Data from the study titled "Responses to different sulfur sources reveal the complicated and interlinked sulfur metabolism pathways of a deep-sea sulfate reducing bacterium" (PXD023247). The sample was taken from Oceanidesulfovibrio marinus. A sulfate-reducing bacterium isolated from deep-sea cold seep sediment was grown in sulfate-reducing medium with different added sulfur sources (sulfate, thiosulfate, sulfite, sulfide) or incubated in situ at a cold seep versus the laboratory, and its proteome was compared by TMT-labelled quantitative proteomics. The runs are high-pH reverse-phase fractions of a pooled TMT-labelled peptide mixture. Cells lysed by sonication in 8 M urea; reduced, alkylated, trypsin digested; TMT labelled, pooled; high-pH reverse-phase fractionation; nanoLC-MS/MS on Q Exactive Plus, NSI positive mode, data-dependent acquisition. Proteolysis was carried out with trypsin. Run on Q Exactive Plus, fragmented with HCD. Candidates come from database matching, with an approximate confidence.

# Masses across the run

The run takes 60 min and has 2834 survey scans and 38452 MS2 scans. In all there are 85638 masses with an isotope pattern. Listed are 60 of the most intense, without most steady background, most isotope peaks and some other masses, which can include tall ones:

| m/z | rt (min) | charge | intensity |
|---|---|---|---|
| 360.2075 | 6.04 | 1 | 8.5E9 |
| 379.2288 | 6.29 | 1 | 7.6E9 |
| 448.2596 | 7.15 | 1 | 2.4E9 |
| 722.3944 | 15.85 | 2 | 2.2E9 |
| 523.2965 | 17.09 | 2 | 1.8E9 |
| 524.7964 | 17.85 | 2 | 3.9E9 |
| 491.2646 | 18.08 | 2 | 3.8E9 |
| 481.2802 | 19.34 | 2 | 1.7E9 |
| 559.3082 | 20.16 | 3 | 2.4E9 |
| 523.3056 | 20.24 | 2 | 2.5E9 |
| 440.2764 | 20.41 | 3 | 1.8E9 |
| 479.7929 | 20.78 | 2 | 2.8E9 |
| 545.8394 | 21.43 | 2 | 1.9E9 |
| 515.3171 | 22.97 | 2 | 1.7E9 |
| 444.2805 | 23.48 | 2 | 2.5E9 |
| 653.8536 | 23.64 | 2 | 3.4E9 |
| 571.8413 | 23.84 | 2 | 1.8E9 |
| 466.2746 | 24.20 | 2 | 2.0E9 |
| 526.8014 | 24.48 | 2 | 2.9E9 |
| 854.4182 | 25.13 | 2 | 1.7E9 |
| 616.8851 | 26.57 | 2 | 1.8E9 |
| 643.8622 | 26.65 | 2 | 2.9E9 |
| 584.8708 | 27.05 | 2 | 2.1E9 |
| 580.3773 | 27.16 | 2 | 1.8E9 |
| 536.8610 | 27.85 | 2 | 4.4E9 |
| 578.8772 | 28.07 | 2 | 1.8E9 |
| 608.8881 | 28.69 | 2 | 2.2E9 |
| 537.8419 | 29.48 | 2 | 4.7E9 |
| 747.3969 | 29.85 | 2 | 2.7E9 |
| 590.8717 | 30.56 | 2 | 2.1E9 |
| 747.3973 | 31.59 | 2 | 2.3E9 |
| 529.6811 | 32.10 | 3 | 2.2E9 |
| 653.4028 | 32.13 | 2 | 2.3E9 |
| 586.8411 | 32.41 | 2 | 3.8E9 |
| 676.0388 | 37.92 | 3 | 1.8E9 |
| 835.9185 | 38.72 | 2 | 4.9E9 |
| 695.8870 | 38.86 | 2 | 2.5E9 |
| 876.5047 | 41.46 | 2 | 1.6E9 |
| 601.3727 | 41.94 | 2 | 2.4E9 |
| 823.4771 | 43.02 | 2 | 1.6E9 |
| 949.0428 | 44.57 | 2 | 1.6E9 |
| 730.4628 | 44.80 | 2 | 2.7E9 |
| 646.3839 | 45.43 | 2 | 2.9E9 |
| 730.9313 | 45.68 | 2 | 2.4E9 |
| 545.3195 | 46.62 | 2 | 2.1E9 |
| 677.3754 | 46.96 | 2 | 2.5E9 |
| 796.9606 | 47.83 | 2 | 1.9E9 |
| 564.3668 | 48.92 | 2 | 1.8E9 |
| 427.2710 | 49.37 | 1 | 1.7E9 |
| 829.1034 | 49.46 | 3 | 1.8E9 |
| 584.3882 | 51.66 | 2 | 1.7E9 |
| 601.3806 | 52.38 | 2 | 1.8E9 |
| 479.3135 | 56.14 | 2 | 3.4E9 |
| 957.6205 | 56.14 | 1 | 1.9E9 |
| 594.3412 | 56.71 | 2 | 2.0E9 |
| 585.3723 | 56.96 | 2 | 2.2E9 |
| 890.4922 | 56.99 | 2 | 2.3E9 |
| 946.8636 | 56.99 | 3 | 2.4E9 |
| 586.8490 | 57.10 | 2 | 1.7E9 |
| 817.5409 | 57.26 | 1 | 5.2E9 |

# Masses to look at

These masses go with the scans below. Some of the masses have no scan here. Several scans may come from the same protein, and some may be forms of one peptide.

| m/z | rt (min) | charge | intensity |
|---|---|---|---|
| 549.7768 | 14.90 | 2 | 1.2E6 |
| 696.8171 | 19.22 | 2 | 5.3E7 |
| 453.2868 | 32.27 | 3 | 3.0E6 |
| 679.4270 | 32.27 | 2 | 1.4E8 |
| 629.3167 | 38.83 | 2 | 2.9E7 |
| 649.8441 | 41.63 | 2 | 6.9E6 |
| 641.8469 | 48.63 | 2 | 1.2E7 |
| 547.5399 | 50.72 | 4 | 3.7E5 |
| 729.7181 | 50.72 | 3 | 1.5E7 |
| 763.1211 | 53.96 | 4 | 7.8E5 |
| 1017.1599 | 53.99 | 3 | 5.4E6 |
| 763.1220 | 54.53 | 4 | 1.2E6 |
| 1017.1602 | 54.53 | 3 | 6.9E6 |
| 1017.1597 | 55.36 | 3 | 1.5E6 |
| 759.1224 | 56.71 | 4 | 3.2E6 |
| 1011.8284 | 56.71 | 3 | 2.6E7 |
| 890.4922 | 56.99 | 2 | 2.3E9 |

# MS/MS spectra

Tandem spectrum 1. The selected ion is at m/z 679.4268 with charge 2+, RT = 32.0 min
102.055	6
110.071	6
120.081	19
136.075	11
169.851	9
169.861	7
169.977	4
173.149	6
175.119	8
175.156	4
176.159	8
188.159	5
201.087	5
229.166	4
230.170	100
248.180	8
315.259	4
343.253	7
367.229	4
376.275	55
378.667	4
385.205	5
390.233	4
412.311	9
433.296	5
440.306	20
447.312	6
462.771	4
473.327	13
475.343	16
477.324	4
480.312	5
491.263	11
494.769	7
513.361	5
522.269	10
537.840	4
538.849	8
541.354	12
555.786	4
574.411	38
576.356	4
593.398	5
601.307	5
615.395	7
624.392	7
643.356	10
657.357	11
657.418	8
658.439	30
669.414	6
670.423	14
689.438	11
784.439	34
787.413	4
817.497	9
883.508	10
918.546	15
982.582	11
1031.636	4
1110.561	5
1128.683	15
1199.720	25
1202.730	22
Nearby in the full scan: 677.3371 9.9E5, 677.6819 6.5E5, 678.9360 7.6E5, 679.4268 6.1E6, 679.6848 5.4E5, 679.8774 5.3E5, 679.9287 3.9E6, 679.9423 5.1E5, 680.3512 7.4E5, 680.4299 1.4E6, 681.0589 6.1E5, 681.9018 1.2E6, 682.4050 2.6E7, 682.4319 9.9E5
Annotation:
376.275  y1 +K(tmt)
475.343  y2 +V
574.411  y3 +V
689.438  y4 +D
817.497  y5 +Q
918.546  y6 +T
1031.636  y7 +L
440.306  b2 +(tmt)-PL
541.354  b3 +T
669.414  b4 +Q
784.439  b5 +D
883.508  b6 +V
982.582  b7 +V
412.311  a2
513.361  a3
670.423  parent-H2O^2+
230.170  tag ion
Top candidate: (tmt)-PLTQDVVK(tmt) (0.99)
From: (Fe-S)-binding protein (DQK91_17340, A0A6P1ZEM3)

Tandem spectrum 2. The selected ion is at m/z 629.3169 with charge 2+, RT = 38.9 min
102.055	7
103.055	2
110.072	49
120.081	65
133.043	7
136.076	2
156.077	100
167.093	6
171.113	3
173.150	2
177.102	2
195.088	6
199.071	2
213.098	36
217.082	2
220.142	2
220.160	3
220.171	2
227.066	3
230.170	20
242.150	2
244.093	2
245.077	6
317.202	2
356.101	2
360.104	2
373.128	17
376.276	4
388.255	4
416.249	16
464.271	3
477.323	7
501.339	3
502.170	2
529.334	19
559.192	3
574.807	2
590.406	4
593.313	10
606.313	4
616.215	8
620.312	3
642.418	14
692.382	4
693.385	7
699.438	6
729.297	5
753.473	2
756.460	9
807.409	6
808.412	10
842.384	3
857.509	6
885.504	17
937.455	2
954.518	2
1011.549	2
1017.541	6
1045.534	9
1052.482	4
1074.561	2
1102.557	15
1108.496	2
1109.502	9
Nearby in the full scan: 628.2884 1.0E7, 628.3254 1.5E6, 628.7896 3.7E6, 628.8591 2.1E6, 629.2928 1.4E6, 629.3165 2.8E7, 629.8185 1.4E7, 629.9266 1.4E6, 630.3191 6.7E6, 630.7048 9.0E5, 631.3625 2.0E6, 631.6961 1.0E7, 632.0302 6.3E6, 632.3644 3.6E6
Annotation:
156.077  y1 +H
213.098  y2 +G
373.128  y3 +C(cam)
502.170  y4 +E
559.192  y5 +G
616.215  y6 +G
729.297  y7 +L
842.384  y8 +I
416.249  b1 +(tmt)-W
529.334  b2 +I
642.418  b3 +L
699.438  b4 +G
756.460  b5 +G
885.504  b6 +E
1045.534  b7 +C(cam)
1102.557  b8 +G
195.088  y2-H2O
388.255  a1
501.339  a2
857.509  a6
1017.541  a7
1074.561  a8
620.312  parent-H2O^2+
171.113  int LG
244.093  int GGE
102.055  E immonium
110.072  H immonium
133.043  C(cam) immonium
230.170  tag ion
Top candidate: (tmt)-WILGGEC(cam)GH (0.99)
From: (Fe-S)-binding protein (DQK91_17340, A0A6P1ZEM3)

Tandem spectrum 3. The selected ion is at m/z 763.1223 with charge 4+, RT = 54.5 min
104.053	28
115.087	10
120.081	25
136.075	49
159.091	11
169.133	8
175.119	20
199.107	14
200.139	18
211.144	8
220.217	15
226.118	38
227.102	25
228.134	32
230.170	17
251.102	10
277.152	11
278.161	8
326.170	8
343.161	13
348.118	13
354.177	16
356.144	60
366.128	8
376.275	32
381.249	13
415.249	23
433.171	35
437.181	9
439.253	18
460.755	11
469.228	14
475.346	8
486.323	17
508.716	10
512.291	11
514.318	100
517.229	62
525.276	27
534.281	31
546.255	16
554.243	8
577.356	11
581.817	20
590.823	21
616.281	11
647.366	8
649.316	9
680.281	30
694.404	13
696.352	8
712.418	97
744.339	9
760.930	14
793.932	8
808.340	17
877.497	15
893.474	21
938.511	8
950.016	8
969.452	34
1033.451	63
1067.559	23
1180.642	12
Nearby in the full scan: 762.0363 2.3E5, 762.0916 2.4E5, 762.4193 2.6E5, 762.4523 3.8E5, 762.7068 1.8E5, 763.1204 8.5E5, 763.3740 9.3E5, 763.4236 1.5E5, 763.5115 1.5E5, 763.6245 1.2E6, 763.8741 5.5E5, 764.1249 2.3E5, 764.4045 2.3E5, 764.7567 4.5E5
Annotation:
175.119  y1 +R
437.181  y3 +M(ox)D
680.281  y5 +GW
808.340  y6 +Q
1033.451  y8 +PQ
517.229  y8^2+
415.249  b2 +(tmt)-AN
514.318  b3 +V
712.418  b5 +PT
938.511  b7 +PE
1067.559  b8 +E
1180.642  b9 +L
616.281  y5-CH4SO
744.339  y6-CH4SO
969.452  y8-CH4SO
508.716  y8-NH3^2+
694.404  b5-H2O
486.323  a3
199.107  int PT
200.139  int LN-CO
226.118  int PQ
227.102  int PE
228.134  int LN
251.102  int YS
343.161  int NID
348.118  int DYS-H2O
354.177  int PQQ
356.144  int PEE
366.128  int DYS
469.228  int PEEL
554.243  int PTPEE
696.352  int PEELLN
104.053  M immonium
136.075  Y immonium
159.091  W immonium
230.170  tag ion
Top candidate: (tmt)-ANVPTPEELLNIDYSMPQQGWM(ox)DR (0.90)
From: (Fe-S)-binding protein (DQK91_17340, A0A6P1ZEM3)

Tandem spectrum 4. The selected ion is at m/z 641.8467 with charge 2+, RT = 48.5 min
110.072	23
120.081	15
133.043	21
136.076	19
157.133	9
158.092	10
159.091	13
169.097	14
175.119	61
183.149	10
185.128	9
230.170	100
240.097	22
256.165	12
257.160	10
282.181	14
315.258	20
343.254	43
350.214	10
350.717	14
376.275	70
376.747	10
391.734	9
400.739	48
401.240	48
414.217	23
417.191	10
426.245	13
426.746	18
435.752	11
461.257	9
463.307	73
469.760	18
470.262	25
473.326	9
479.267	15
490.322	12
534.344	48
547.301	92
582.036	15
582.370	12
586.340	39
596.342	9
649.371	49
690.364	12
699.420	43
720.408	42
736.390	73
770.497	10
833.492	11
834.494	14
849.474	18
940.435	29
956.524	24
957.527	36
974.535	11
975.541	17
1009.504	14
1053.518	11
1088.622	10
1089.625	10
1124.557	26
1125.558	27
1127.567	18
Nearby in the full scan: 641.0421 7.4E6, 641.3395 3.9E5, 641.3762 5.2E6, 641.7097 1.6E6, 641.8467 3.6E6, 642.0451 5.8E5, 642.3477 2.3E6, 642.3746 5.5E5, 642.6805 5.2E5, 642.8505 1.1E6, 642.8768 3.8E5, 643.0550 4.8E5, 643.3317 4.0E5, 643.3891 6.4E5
Annotation:
175.119  y1 +R
547.301  y4 +IC(cam)V
940.435  y7 +FMD
343.254  b1 +(tmt)-L
490.322  b2 +F
736.390  b4 +MD
849.474  b5 +I
1009.504  b6 +C(cam)
158.092  y1-NH3
257.160  y2-NH3
417.191  y3-NH3
315.258  a1
120.081  F immonium
133.043  C(cam) immonium
230.170  tag ion
Top candidate: (tmt)-LFMDIC(cam)VR (0.99)
From: (Fe-S)-binding protein (DQK91_17340, A0A6P1ZEM3)
Probably mixed in: (tmt)-GEGLLTSSLLADASK(tmt) [z=3] - y1 376.275, y2 463.307, y3 534.344, b4 586.340, y4 649.371, b5 699.420, y5 720.408, y6 833.492, b8 974.535

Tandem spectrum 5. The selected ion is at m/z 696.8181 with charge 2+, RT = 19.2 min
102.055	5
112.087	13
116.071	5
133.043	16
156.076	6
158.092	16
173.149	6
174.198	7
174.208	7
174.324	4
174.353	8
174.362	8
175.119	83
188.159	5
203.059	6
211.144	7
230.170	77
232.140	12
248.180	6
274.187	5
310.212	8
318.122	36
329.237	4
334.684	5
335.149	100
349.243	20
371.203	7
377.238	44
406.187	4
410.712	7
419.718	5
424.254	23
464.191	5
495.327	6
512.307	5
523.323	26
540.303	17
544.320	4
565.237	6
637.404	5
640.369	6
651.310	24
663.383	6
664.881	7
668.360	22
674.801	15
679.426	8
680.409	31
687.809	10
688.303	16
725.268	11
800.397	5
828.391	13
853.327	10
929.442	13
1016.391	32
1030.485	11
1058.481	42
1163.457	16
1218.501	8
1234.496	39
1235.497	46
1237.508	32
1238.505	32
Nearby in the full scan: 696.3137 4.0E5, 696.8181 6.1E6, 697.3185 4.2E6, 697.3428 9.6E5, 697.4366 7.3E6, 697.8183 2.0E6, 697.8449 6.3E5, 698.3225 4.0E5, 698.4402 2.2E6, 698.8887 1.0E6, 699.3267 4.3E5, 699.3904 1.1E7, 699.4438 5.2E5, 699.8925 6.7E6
Annotation:
175.119  y1 +R
335.149  y2 +C(cam)
464.191  y3 +E
565.237  y4 +T
725.268  y5 +C(cam)
853.327  y6 +Q
1016.391  y7 +Y
377.238  b1 +(tmt)-F
540.303  b2 +Y
668.360  b3 +Q
828.391  b4 +C(cam)
929.442  b5 +T
1058.481  b6 +E
1218.501  b7 +C(cam)
158.092  y1-NH3
318.122  y2-NH3
349.243  a1
512.307  a2
640.369  a3
800.397  a4
1030.485  a6
687.809  parent-H2O^2+
688.303  parent-NH3^2+
102.055  E immonium
112.087  R-NH3 immonium
133.043  C(cam) immonium
230.170  tag ion
Top candidate: (tmt)-FYQC(cam)TEC(cam)R (0.99)
From: (Fe-S)-binding protein (DQK91_17340, A0A6P1ZEM3)

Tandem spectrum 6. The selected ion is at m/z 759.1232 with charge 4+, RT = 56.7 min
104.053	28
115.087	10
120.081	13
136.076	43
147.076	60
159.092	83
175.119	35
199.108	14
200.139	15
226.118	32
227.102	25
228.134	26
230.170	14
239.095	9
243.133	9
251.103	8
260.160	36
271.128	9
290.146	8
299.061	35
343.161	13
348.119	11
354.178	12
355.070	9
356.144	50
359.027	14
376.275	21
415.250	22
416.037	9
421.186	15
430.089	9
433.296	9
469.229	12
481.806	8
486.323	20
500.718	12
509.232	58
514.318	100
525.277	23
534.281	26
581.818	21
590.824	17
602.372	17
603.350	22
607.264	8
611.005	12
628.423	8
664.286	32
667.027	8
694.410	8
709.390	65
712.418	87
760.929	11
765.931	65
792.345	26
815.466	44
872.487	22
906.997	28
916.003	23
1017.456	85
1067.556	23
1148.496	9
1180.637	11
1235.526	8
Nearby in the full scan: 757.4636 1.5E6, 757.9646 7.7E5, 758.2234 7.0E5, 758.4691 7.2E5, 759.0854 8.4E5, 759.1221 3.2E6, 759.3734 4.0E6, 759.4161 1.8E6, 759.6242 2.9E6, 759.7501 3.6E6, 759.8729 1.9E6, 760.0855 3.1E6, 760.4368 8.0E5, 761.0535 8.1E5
Relative to scan 3, this peptide measures about 16.00 Da lighter. Recurring here: that scan's b2, b3, b5, b8, b9 and y1. Shifted by that mass, divided by the ion's charge: that scan's y3 to 421.186, y5 to 664.286, y6 to 792.345, y8 to 1017.456, y8^2+ to 509.232.
Annotation:
175.119  y1 +R
290.146  y2 +D
421.186  y3 +M
607.264  y4 +W
664.286  y5 +G
792.345  y6 +Q
1017.456  y8 +PQ
509.232  y8^2+
1148.496  y9 +M
1235.526  y10 +S
415.250  b2 +(tmt)-AN
514.318  b3 +V
712.418  b5 +PT
1067.556  b8 +PEE
1180.637  b9 +L
500.718  y8-NH3^2+
694.410  b5-H2O
486.323  a3
199.108  int PT
200.139  int LN-CO
226.118  int PQ
227.102  int PE
228.134  int LN
243.133  int EL
251.103  int YS
343.161  int NID
354.178  int PQQ
356.144  int PEE
469.229  int PEEL
104.053  M immonium
136.076  Y immonium
159.092  W immonium
230.170  tag ion
Top candidate: (tmt)-ANVPTPEELLNIDYSMPQQGWMDR (0.99)
From: (Fe-S)-binding protein (DQK91_17340, A0A6P1ZEM3)

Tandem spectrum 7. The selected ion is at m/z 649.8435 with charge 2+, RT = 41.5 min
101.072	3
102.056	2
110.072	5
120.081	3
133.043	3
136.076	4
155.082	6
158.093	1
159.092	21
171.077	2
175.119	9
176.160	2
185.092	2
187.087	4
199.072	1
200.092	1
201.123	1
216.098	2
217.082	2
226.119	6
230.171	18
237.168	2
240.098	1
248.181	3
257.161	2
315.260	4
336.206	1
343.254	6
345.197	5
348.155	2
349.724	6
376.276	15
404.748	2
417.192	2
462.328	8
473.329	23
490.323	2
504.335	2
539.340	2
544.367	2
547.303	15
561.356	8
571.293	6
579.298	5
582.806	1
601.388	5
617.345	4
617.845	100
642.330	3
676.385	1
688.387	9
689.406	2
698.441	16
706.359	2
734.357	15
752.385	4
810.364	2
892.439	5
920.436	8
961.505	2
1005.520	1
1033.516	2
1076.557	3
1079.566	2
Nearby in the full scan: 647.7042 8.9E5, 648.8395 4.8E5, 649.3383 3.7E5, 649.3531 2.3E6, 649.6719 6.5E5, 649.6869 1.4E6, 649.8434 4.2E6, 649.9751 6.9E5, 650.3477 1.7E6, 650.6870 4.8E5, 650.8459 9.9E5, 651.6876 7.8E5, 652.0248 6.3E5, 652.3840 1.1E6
Relative to scan 4, this peptide measures about 15.99 Da heavier. The peaks in common include scan 4's b1, b2, y1 and y4. Shifted by that mass: scan 4's b4 to 752.385.
Annotation:
175.119  y1 +R
547.303  y4 +IC(cam)V
343.254  b1 +(tmt)-L
490.323  b2 +F
752.385  b4 +M(ox)D
158.093  y1-NH3
257.161  y2-NH3
417.192  y3-NH3
892.439  y7-CH4SO
688.387  b4-CH4SO
961.505  b6-CH4SO
315.260  a1
462.328  a2
617.845  parent-CH4SO^2+
120.081  F immonium
133.043  C(cam) immonium
230.171  tag ion
Top candidate: (tmt)-LFM(ox)DIC(cam)VR (0.90)
From: (Fe-S)-binding protein (DQK91_17340, A0A6P1ZEM3)

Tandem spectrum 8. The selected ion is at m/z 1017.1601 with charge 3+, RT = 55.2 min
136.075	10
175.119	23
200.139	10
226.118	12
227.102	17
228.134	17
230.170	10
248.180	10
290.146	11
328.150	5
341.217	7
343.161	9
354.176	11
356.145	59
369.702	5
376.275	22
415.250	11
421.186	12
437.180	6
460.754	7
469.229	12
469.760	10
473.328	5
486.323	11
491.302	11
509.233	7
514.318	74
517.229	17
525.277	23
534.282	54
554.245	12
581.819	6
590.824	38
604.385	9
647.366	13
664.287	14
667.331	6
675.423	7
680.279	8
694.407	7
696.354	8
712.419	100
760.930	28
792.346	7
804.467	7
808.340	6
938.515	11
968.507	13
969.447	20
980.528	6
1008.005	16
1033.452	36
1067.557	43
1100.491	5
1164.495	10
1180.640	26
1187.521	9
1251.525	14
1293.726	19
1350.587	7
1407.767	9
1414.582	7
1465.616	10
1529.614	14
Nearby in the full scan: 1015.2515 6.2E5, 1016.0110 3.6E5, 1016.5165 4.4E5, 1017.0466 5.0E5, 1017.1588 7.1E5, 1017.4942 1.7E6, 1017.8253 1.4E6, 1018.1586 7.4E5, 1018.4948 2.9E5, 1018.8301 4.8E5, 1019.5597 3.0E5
The same neutral mass as scan 3, at another charge. Shared peaks include that scan's b8, b9, y1, y3, y5, y6, y8 and y8^2+.
Annotation:
175.119  y1 +R
290.146  y2 +D
437.180  y3 +M(ox)
680.279  y5 +GW
808.340  y6 +Q
1033.452  y8 +PQ
517.229  y8^2+
1164.495  y9 +M
1251.525  y10 +S
1414.582  y11 +Y
1529.614  y12 +D
415.250  b2 +(tmt)-AN
514.318  b3 +V
712.419  b5 +PT
938.515  b7 +PE
1067.557  b8 +E
1180.640  b9 +L
1293.726  b10 +L
1407.767  b11 +N
969.447  y8-CH4SO
1100.491  y9-CH4SO
1187.521  y10-CH4SO
1350.587  y11-CH4SO
1465.616  y12-CH4SO
694.407  b5-H2O
486.323  a3
200.139  int LN-CO
226.118  int PQ
227.102  int PE
228.134  int LN
328.150  int TPE
341.217  int LLN
343.161  int NID
354.176  int PQQ
356.145  int PEE
469.229  int PEEL
554.245  int PTPEE
667.331  int PTPEEL
696.354  int PEELLN
136.075  Y immonium
230.170  tag ion
Top candidate: (tmt)-ANVPTPEELLNIDYSMPQQGWM(ox)DR (0.98)
From: (Fe-S)-binding protein (DQK91_17340, A0A6P1ZEM3)

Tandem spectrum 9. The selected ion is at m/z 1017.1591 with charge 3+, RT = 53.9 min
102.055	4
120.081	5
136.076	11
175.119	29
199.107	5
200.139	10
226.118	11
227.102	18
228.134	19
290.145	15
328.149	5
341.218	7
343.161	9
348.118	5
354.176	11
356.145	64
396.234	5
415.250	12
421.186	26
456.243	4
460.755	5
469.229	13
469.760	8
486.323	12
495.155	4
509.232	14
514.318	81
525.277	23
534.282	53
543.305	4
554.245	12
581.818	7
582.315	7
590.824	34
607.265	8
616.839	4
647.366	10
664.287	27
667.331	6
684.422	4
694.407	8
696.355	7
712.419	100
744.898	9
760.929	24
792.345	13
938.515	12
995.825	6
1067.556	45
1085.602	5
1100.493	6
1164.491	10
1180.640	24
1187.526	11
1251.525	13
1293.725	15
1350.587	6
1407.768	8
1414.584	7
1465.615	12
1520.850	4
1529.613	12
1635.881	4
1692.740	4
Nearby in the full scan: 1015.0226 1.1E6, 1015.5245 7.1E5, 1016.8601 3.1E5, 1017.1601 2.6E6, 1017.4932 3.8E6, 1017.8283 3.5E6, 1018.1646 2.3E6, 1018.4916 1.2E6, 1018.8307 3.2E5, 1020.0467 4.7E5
Same precursor as scan 8. A modification may sit on another residue here, which would move the fragments between the two sites. Recurring here: that scan's b10, b11, y1, y2, y9, y10, y11 and y12.
Annotation:
175.119  y1 +R
290.145  y2 +D
421.186  y3 +M
607.265  y4 +W
664.287  y5 +G
792.345  y6 +Q
509.232  y8^2+ +PQ
1164.491  y9 +M(ox)
1251.525  y10 +S
1414.584  y11 +Y
1529.613  y12 +D
415.250  b2 +(tmt)-AN
514.318  b3 +V
712.419  b5 +PT
938.515  b7 +PE
1067.556  b8 +E
1180.640  b9 +L
1293.725  b10 +L
1407.768  b11 +N
1520.850  b12 +I
1635.881  b13 +D
1100.493  y9-CH4SO
1187.526  y10-CH4SO
1350.587  y11-CH4SO
1465.615  y12-CH4SO
1692.740  y14-CH4SO
694.407  b5-H2O
486.323  a3
684.422  a5
995.825  parent-CH4SO^3+
199.107  int PT
200.139  int LN-CO
226.118  int PQ
227.102  int PE
228.134  int LN
328.149  int TPE
341.218  int LLN
343.161  int NID
354.176  int PQQ
356.145  int PEE
456.243  int LNID
469.229  int PEEL
554.245  int PTPEE
582.315  int PEELL
667.331  int PTPEEL
696.355  int PEELLN
102.055  E immonium
136.076  Y immonium
Top candidate: (tmt)-ANVPTPEELLNIDYSM(ox)PQQGWMDR (0.99)
From: (Fe-S)-binding protein (DQK91_17340, A0A6P1ZEM3)

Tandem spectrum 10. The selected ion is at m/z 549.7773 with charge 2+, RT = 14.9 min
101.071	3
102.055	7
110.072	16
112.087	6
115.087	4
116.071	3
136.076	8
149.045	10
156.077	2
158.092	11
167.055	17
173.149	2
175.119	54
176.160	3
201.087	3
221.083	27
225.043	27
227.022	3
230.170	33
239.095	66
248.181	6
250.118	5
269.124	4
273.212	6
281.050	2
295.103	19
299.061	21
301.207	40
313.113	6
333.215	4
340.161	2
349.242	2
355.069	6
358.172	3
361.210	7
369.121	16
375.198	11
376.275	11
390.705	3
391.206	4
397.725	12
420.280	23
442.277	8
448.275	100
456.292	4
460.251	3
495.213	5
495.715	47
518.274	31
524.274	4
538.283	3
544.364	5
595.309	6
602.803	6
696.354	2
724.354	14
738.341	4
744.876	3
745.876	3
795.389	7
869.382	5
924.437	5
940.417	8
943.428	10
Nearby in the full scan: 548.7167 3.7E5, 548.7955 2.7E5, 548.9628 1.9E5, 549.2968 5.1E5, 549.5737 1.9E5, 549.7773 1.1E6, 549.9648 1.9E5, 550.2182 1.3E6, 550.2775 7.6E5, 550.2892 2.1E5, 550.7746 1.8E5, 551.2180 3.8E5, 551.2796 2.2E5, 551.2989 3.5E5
Annotation:
175.119  y1 +R
375.198  y3 +AE
738.341  y6 +YAE
361.210  b1 +(tmt)-M
524.274  b2 +Y
595.309  b3 +A
724.354  b4 +E
795.389  b5 +A
924.437  b6 +E
158.092  y1-NH3
358.172  y3-NH3
333.215  a1
696.354  a4
102.055  E immonium
112.087  R-NH3 immonium
136.076  Y immonium
230.170  tag ion
Top candidate: (tmt)-MYAEAER (0.99)
From: (Fe-S)-binding protein (DQK91_17340, A0A6P1ZEM3)

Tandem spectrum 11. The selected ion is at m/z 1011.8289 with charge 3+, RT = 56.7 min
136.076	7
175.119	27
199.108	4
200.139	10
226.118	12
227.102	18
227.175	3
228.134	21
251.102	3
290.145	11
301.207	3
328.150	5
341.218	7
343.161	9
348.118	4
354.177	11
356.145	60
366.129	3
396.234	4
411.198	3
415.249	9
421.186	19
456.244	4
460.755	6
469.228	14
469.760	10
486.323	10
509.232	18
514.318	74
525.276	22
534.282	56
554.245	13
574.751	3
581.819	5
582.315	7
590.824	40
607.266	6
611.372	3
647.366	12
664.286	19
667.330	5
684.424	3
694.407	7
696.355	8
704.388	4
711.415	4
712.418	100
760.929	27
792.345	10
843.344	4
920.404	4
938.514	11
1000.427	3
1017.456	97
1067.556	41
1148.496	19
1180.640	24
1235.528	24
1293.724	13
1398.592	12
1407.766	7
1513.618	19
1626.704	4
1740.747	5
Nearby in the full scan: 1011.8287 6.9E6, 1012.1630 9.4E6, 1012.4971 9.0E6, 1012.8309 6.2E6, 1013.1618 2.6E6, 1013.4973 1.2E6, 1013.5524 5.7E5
The same neutral mass as scan 6, at another charge and at about the same time. The peaks in common include scan 6's y3, y4, y5, y6, y8, y8^2+, y9 and y10.
Annotation:
175.119  y1 +R
290.145  y2 +D
421.186  y3 +M
607.266  y4 +W
664.286  y5 +G
792.345  y6 +Q
920.404  y7 +Q
1017.456  y8 +P
509.232  y8^2+
1148.496  y9 +M
574.751  y9^2+
1235.528  y10 +S
1398.592  y11 +Y
1513.618  y12 +D
1626.704  y13 +I
1740.747  y14 +N
301.207  b1 +(tmt)-A
415.249  b2 +N
514.318  b3 +V
611.372  b4 +P
712.418  b5 +T
938.514  b7 +PE
1067.556  b8 +E
1180.640  b9 +L
1293.724  b10 +L
1407.766  b11 +N
1000.427  y8-NH3
694.407  b5-H2O
486.323  a3
684.424  a5
199.108  int PT
200.139  int LN-CO
226.118  int PQ
227.102  int PE
227.175  int LL
228.134  int LN
251.102  int YS
328.150  int TPE
341.218  int LLN
343.161  int NID
348.118  int DYS-H2O
354.177  int PQQ
356.145  int PEE
366.129  int DYS
411.198  int PQQG
456.244  int LNID
469.228  int PEEL
554.245  int PTPEE
582.315  int PEELL
667.330  int PTPEEL
696.355  int PEELLN
136.076  Y immonium
Top candidate: (tmt)-ANVPTPEELLNIDYSMPQQGWMDR (0.99)
From: (Fe-S)-binding protein (DQK91_17340, A0A6P1ZEM3)

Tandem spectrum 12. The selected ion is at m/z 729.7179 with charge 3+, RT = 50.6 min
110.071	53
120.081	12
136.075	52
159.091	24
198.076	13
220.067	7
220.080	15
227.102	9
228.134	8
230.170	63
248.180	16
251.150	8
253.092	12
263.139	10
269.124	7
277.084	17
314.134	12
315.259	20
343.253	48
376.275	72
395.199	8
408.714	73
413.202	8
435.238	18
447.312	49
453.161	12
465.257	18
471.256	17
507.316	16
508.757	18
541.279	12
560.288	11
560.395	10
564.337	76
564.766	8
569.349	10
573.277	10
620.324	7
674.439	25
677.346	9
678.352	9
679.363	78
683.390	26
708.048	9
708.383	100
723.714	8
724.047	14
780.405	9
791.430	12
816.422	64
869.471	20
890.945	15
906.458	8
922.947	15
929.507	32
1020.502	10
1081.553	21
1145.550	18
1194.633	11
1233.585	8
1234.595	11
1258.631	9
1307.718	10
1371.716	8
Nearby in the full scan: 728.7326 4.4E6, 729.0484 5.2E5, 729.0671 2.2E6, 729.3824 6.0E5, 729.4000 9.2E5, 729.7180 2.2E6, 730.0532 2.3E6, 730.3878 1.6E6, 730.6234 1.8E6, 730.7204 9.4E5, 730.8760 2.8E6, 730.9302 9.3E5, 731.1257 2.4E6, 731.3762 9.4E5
Annotation:
376.275  y1 +K(tmt)
507.316  y2 +M
564.337  y3 +G
679.363  y4 +D
816.422  y5 +H
408.714  y5^2+
929.507  y6 +L
465.257  y6^2+
922.947  y13^2+
343.253  b1 +(tmt)-L
569.349  b3 +PE
683.390  b4 +N
869.471  b5 +W
1145.550  b7 +M(ox)E
1258.631  b8 +I
1371.716  b9 +L
890.945  y13-CH4SO^2+
1081.553  b7-CH4SO
1194.633  b8-CH4SO
1307.718  b9-CH4SO
315.259  a1
708.383  parent-CH4SO^3+
723.714  parent-H2O^3+
724.047  parent-NH3^3+
227.102  int PE
251.150  int LH
253.092  int HD
277.084  int M(ox)E
110.071  H immonium
159.091  W immonium
230.170  tag ion
Top candidate: (tmt)-LPENWM(ox)EILHDGMK(tmt) (0.99)
From: (Fe-S)-binding protein (DQK91_17340, A0A6P1ZEM3)

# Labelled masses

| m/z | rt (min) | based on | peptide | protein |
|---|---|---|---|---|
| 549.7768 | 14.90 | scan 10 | (tmt)-MYAEAER | (Fe-S)-binding protein (A0A6P1ZEM3) |
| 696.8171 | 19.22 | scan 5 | (tmt)-FYQC(cam)TEC(cam)R | (Fe-S)-binding protein (A0A6P1ZEM3) |
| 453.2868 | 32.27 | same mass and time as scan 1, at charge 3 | (tmt)-PLTQDVVK(tmt) | (Fe-S)-binding protein (A0A6P1ZEM3) |
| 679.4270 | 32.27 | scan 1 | (tmt)-PLTQDVVK(tmt) | (Fe-S)-binding protein (A0A6P1ZEM3) |
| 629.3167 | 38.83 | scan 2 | (tmt)-WILGGEC(cam)GH | (Fe-S)-binding protein (A0A6P1ZEM3) |
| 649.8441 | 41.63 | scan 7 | (tmt)-LFM(ox)DIC(cam)VR | (Fe-S)-binding protein (A0A6P1ZEM3) |
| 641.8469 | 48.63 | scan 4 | (tmt)-LFMDIC(cam)VR | (Fe-S)-binding protein (A0A6P1ZEM3) |
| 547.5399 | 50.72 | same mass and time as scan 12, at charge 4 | (tmt)-LPENWM(ox)EILHDGMK(tmt) | (Fe-S)-binding protein (A0A6P1ZEM3) |
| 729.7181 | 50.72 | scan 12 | (tmt)-LPENWM(ox)EILHDGMK(tmt) | (Fe-S)-binding protein (A0A6P1ZEM3) |
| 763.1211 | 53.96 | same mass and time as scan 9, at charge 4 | (tmt)-ANVPTPEELLNIDYSM(ox)PQQGWMDR | (Fe-S)-binding protein (A0A6P1ZEM3) |
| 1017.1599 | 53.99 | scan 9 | (tmt)-ANVPTPEELLNIDYSM(ox)PQQGWMDR | (Fe-S)-binding protein (A0A6P1ZEM3) |
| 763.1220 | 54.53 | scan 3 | (tmt)-ANVPTPEELLNIDYSMPQQGWM(ox)DR | (Fe-S)-binding protein (A0A6P1ZEM3) |
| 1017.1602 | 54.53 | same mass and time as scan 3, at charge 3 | (tmt)-ANVPTPEELLNIDYSMPQQGWM(ox)DR | (Fe-S)-binding protein (A0A6P1ZEM3) |
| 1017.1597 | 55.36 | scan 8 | (tmt)-ANVPTPEELLNIDYSMPQQGWM(ox)DR | (Fe-S)-binding protein (A0A6P1ZEM3) |
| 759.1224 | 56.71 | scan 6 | (tmt)-ANVPTPEELLNIDYSMPQQGWMDR | (Fe-S)-binding protein (A0A6P1ZEM3) |
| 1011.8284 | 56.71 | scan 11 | (tmt)-ANVPTPEELLNIDYSMPQQGWMDR | (Fe-S)-binding protein (A0A6P1ZEM3) |
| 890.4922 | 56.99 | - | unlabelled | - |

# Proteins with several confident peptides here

- Scans 1, 2, 3, 4, 5, 6, 7, 8, 9, 10, 11 and 12: 7 peptides of (Fe-S)-binding protein (DQK91_17340, A0A6P1ZEM3). These scans cover residues 2-25, 63-76, 87-94, 145-152, 158-165, 309-315 and 320-328 of its 535 residues.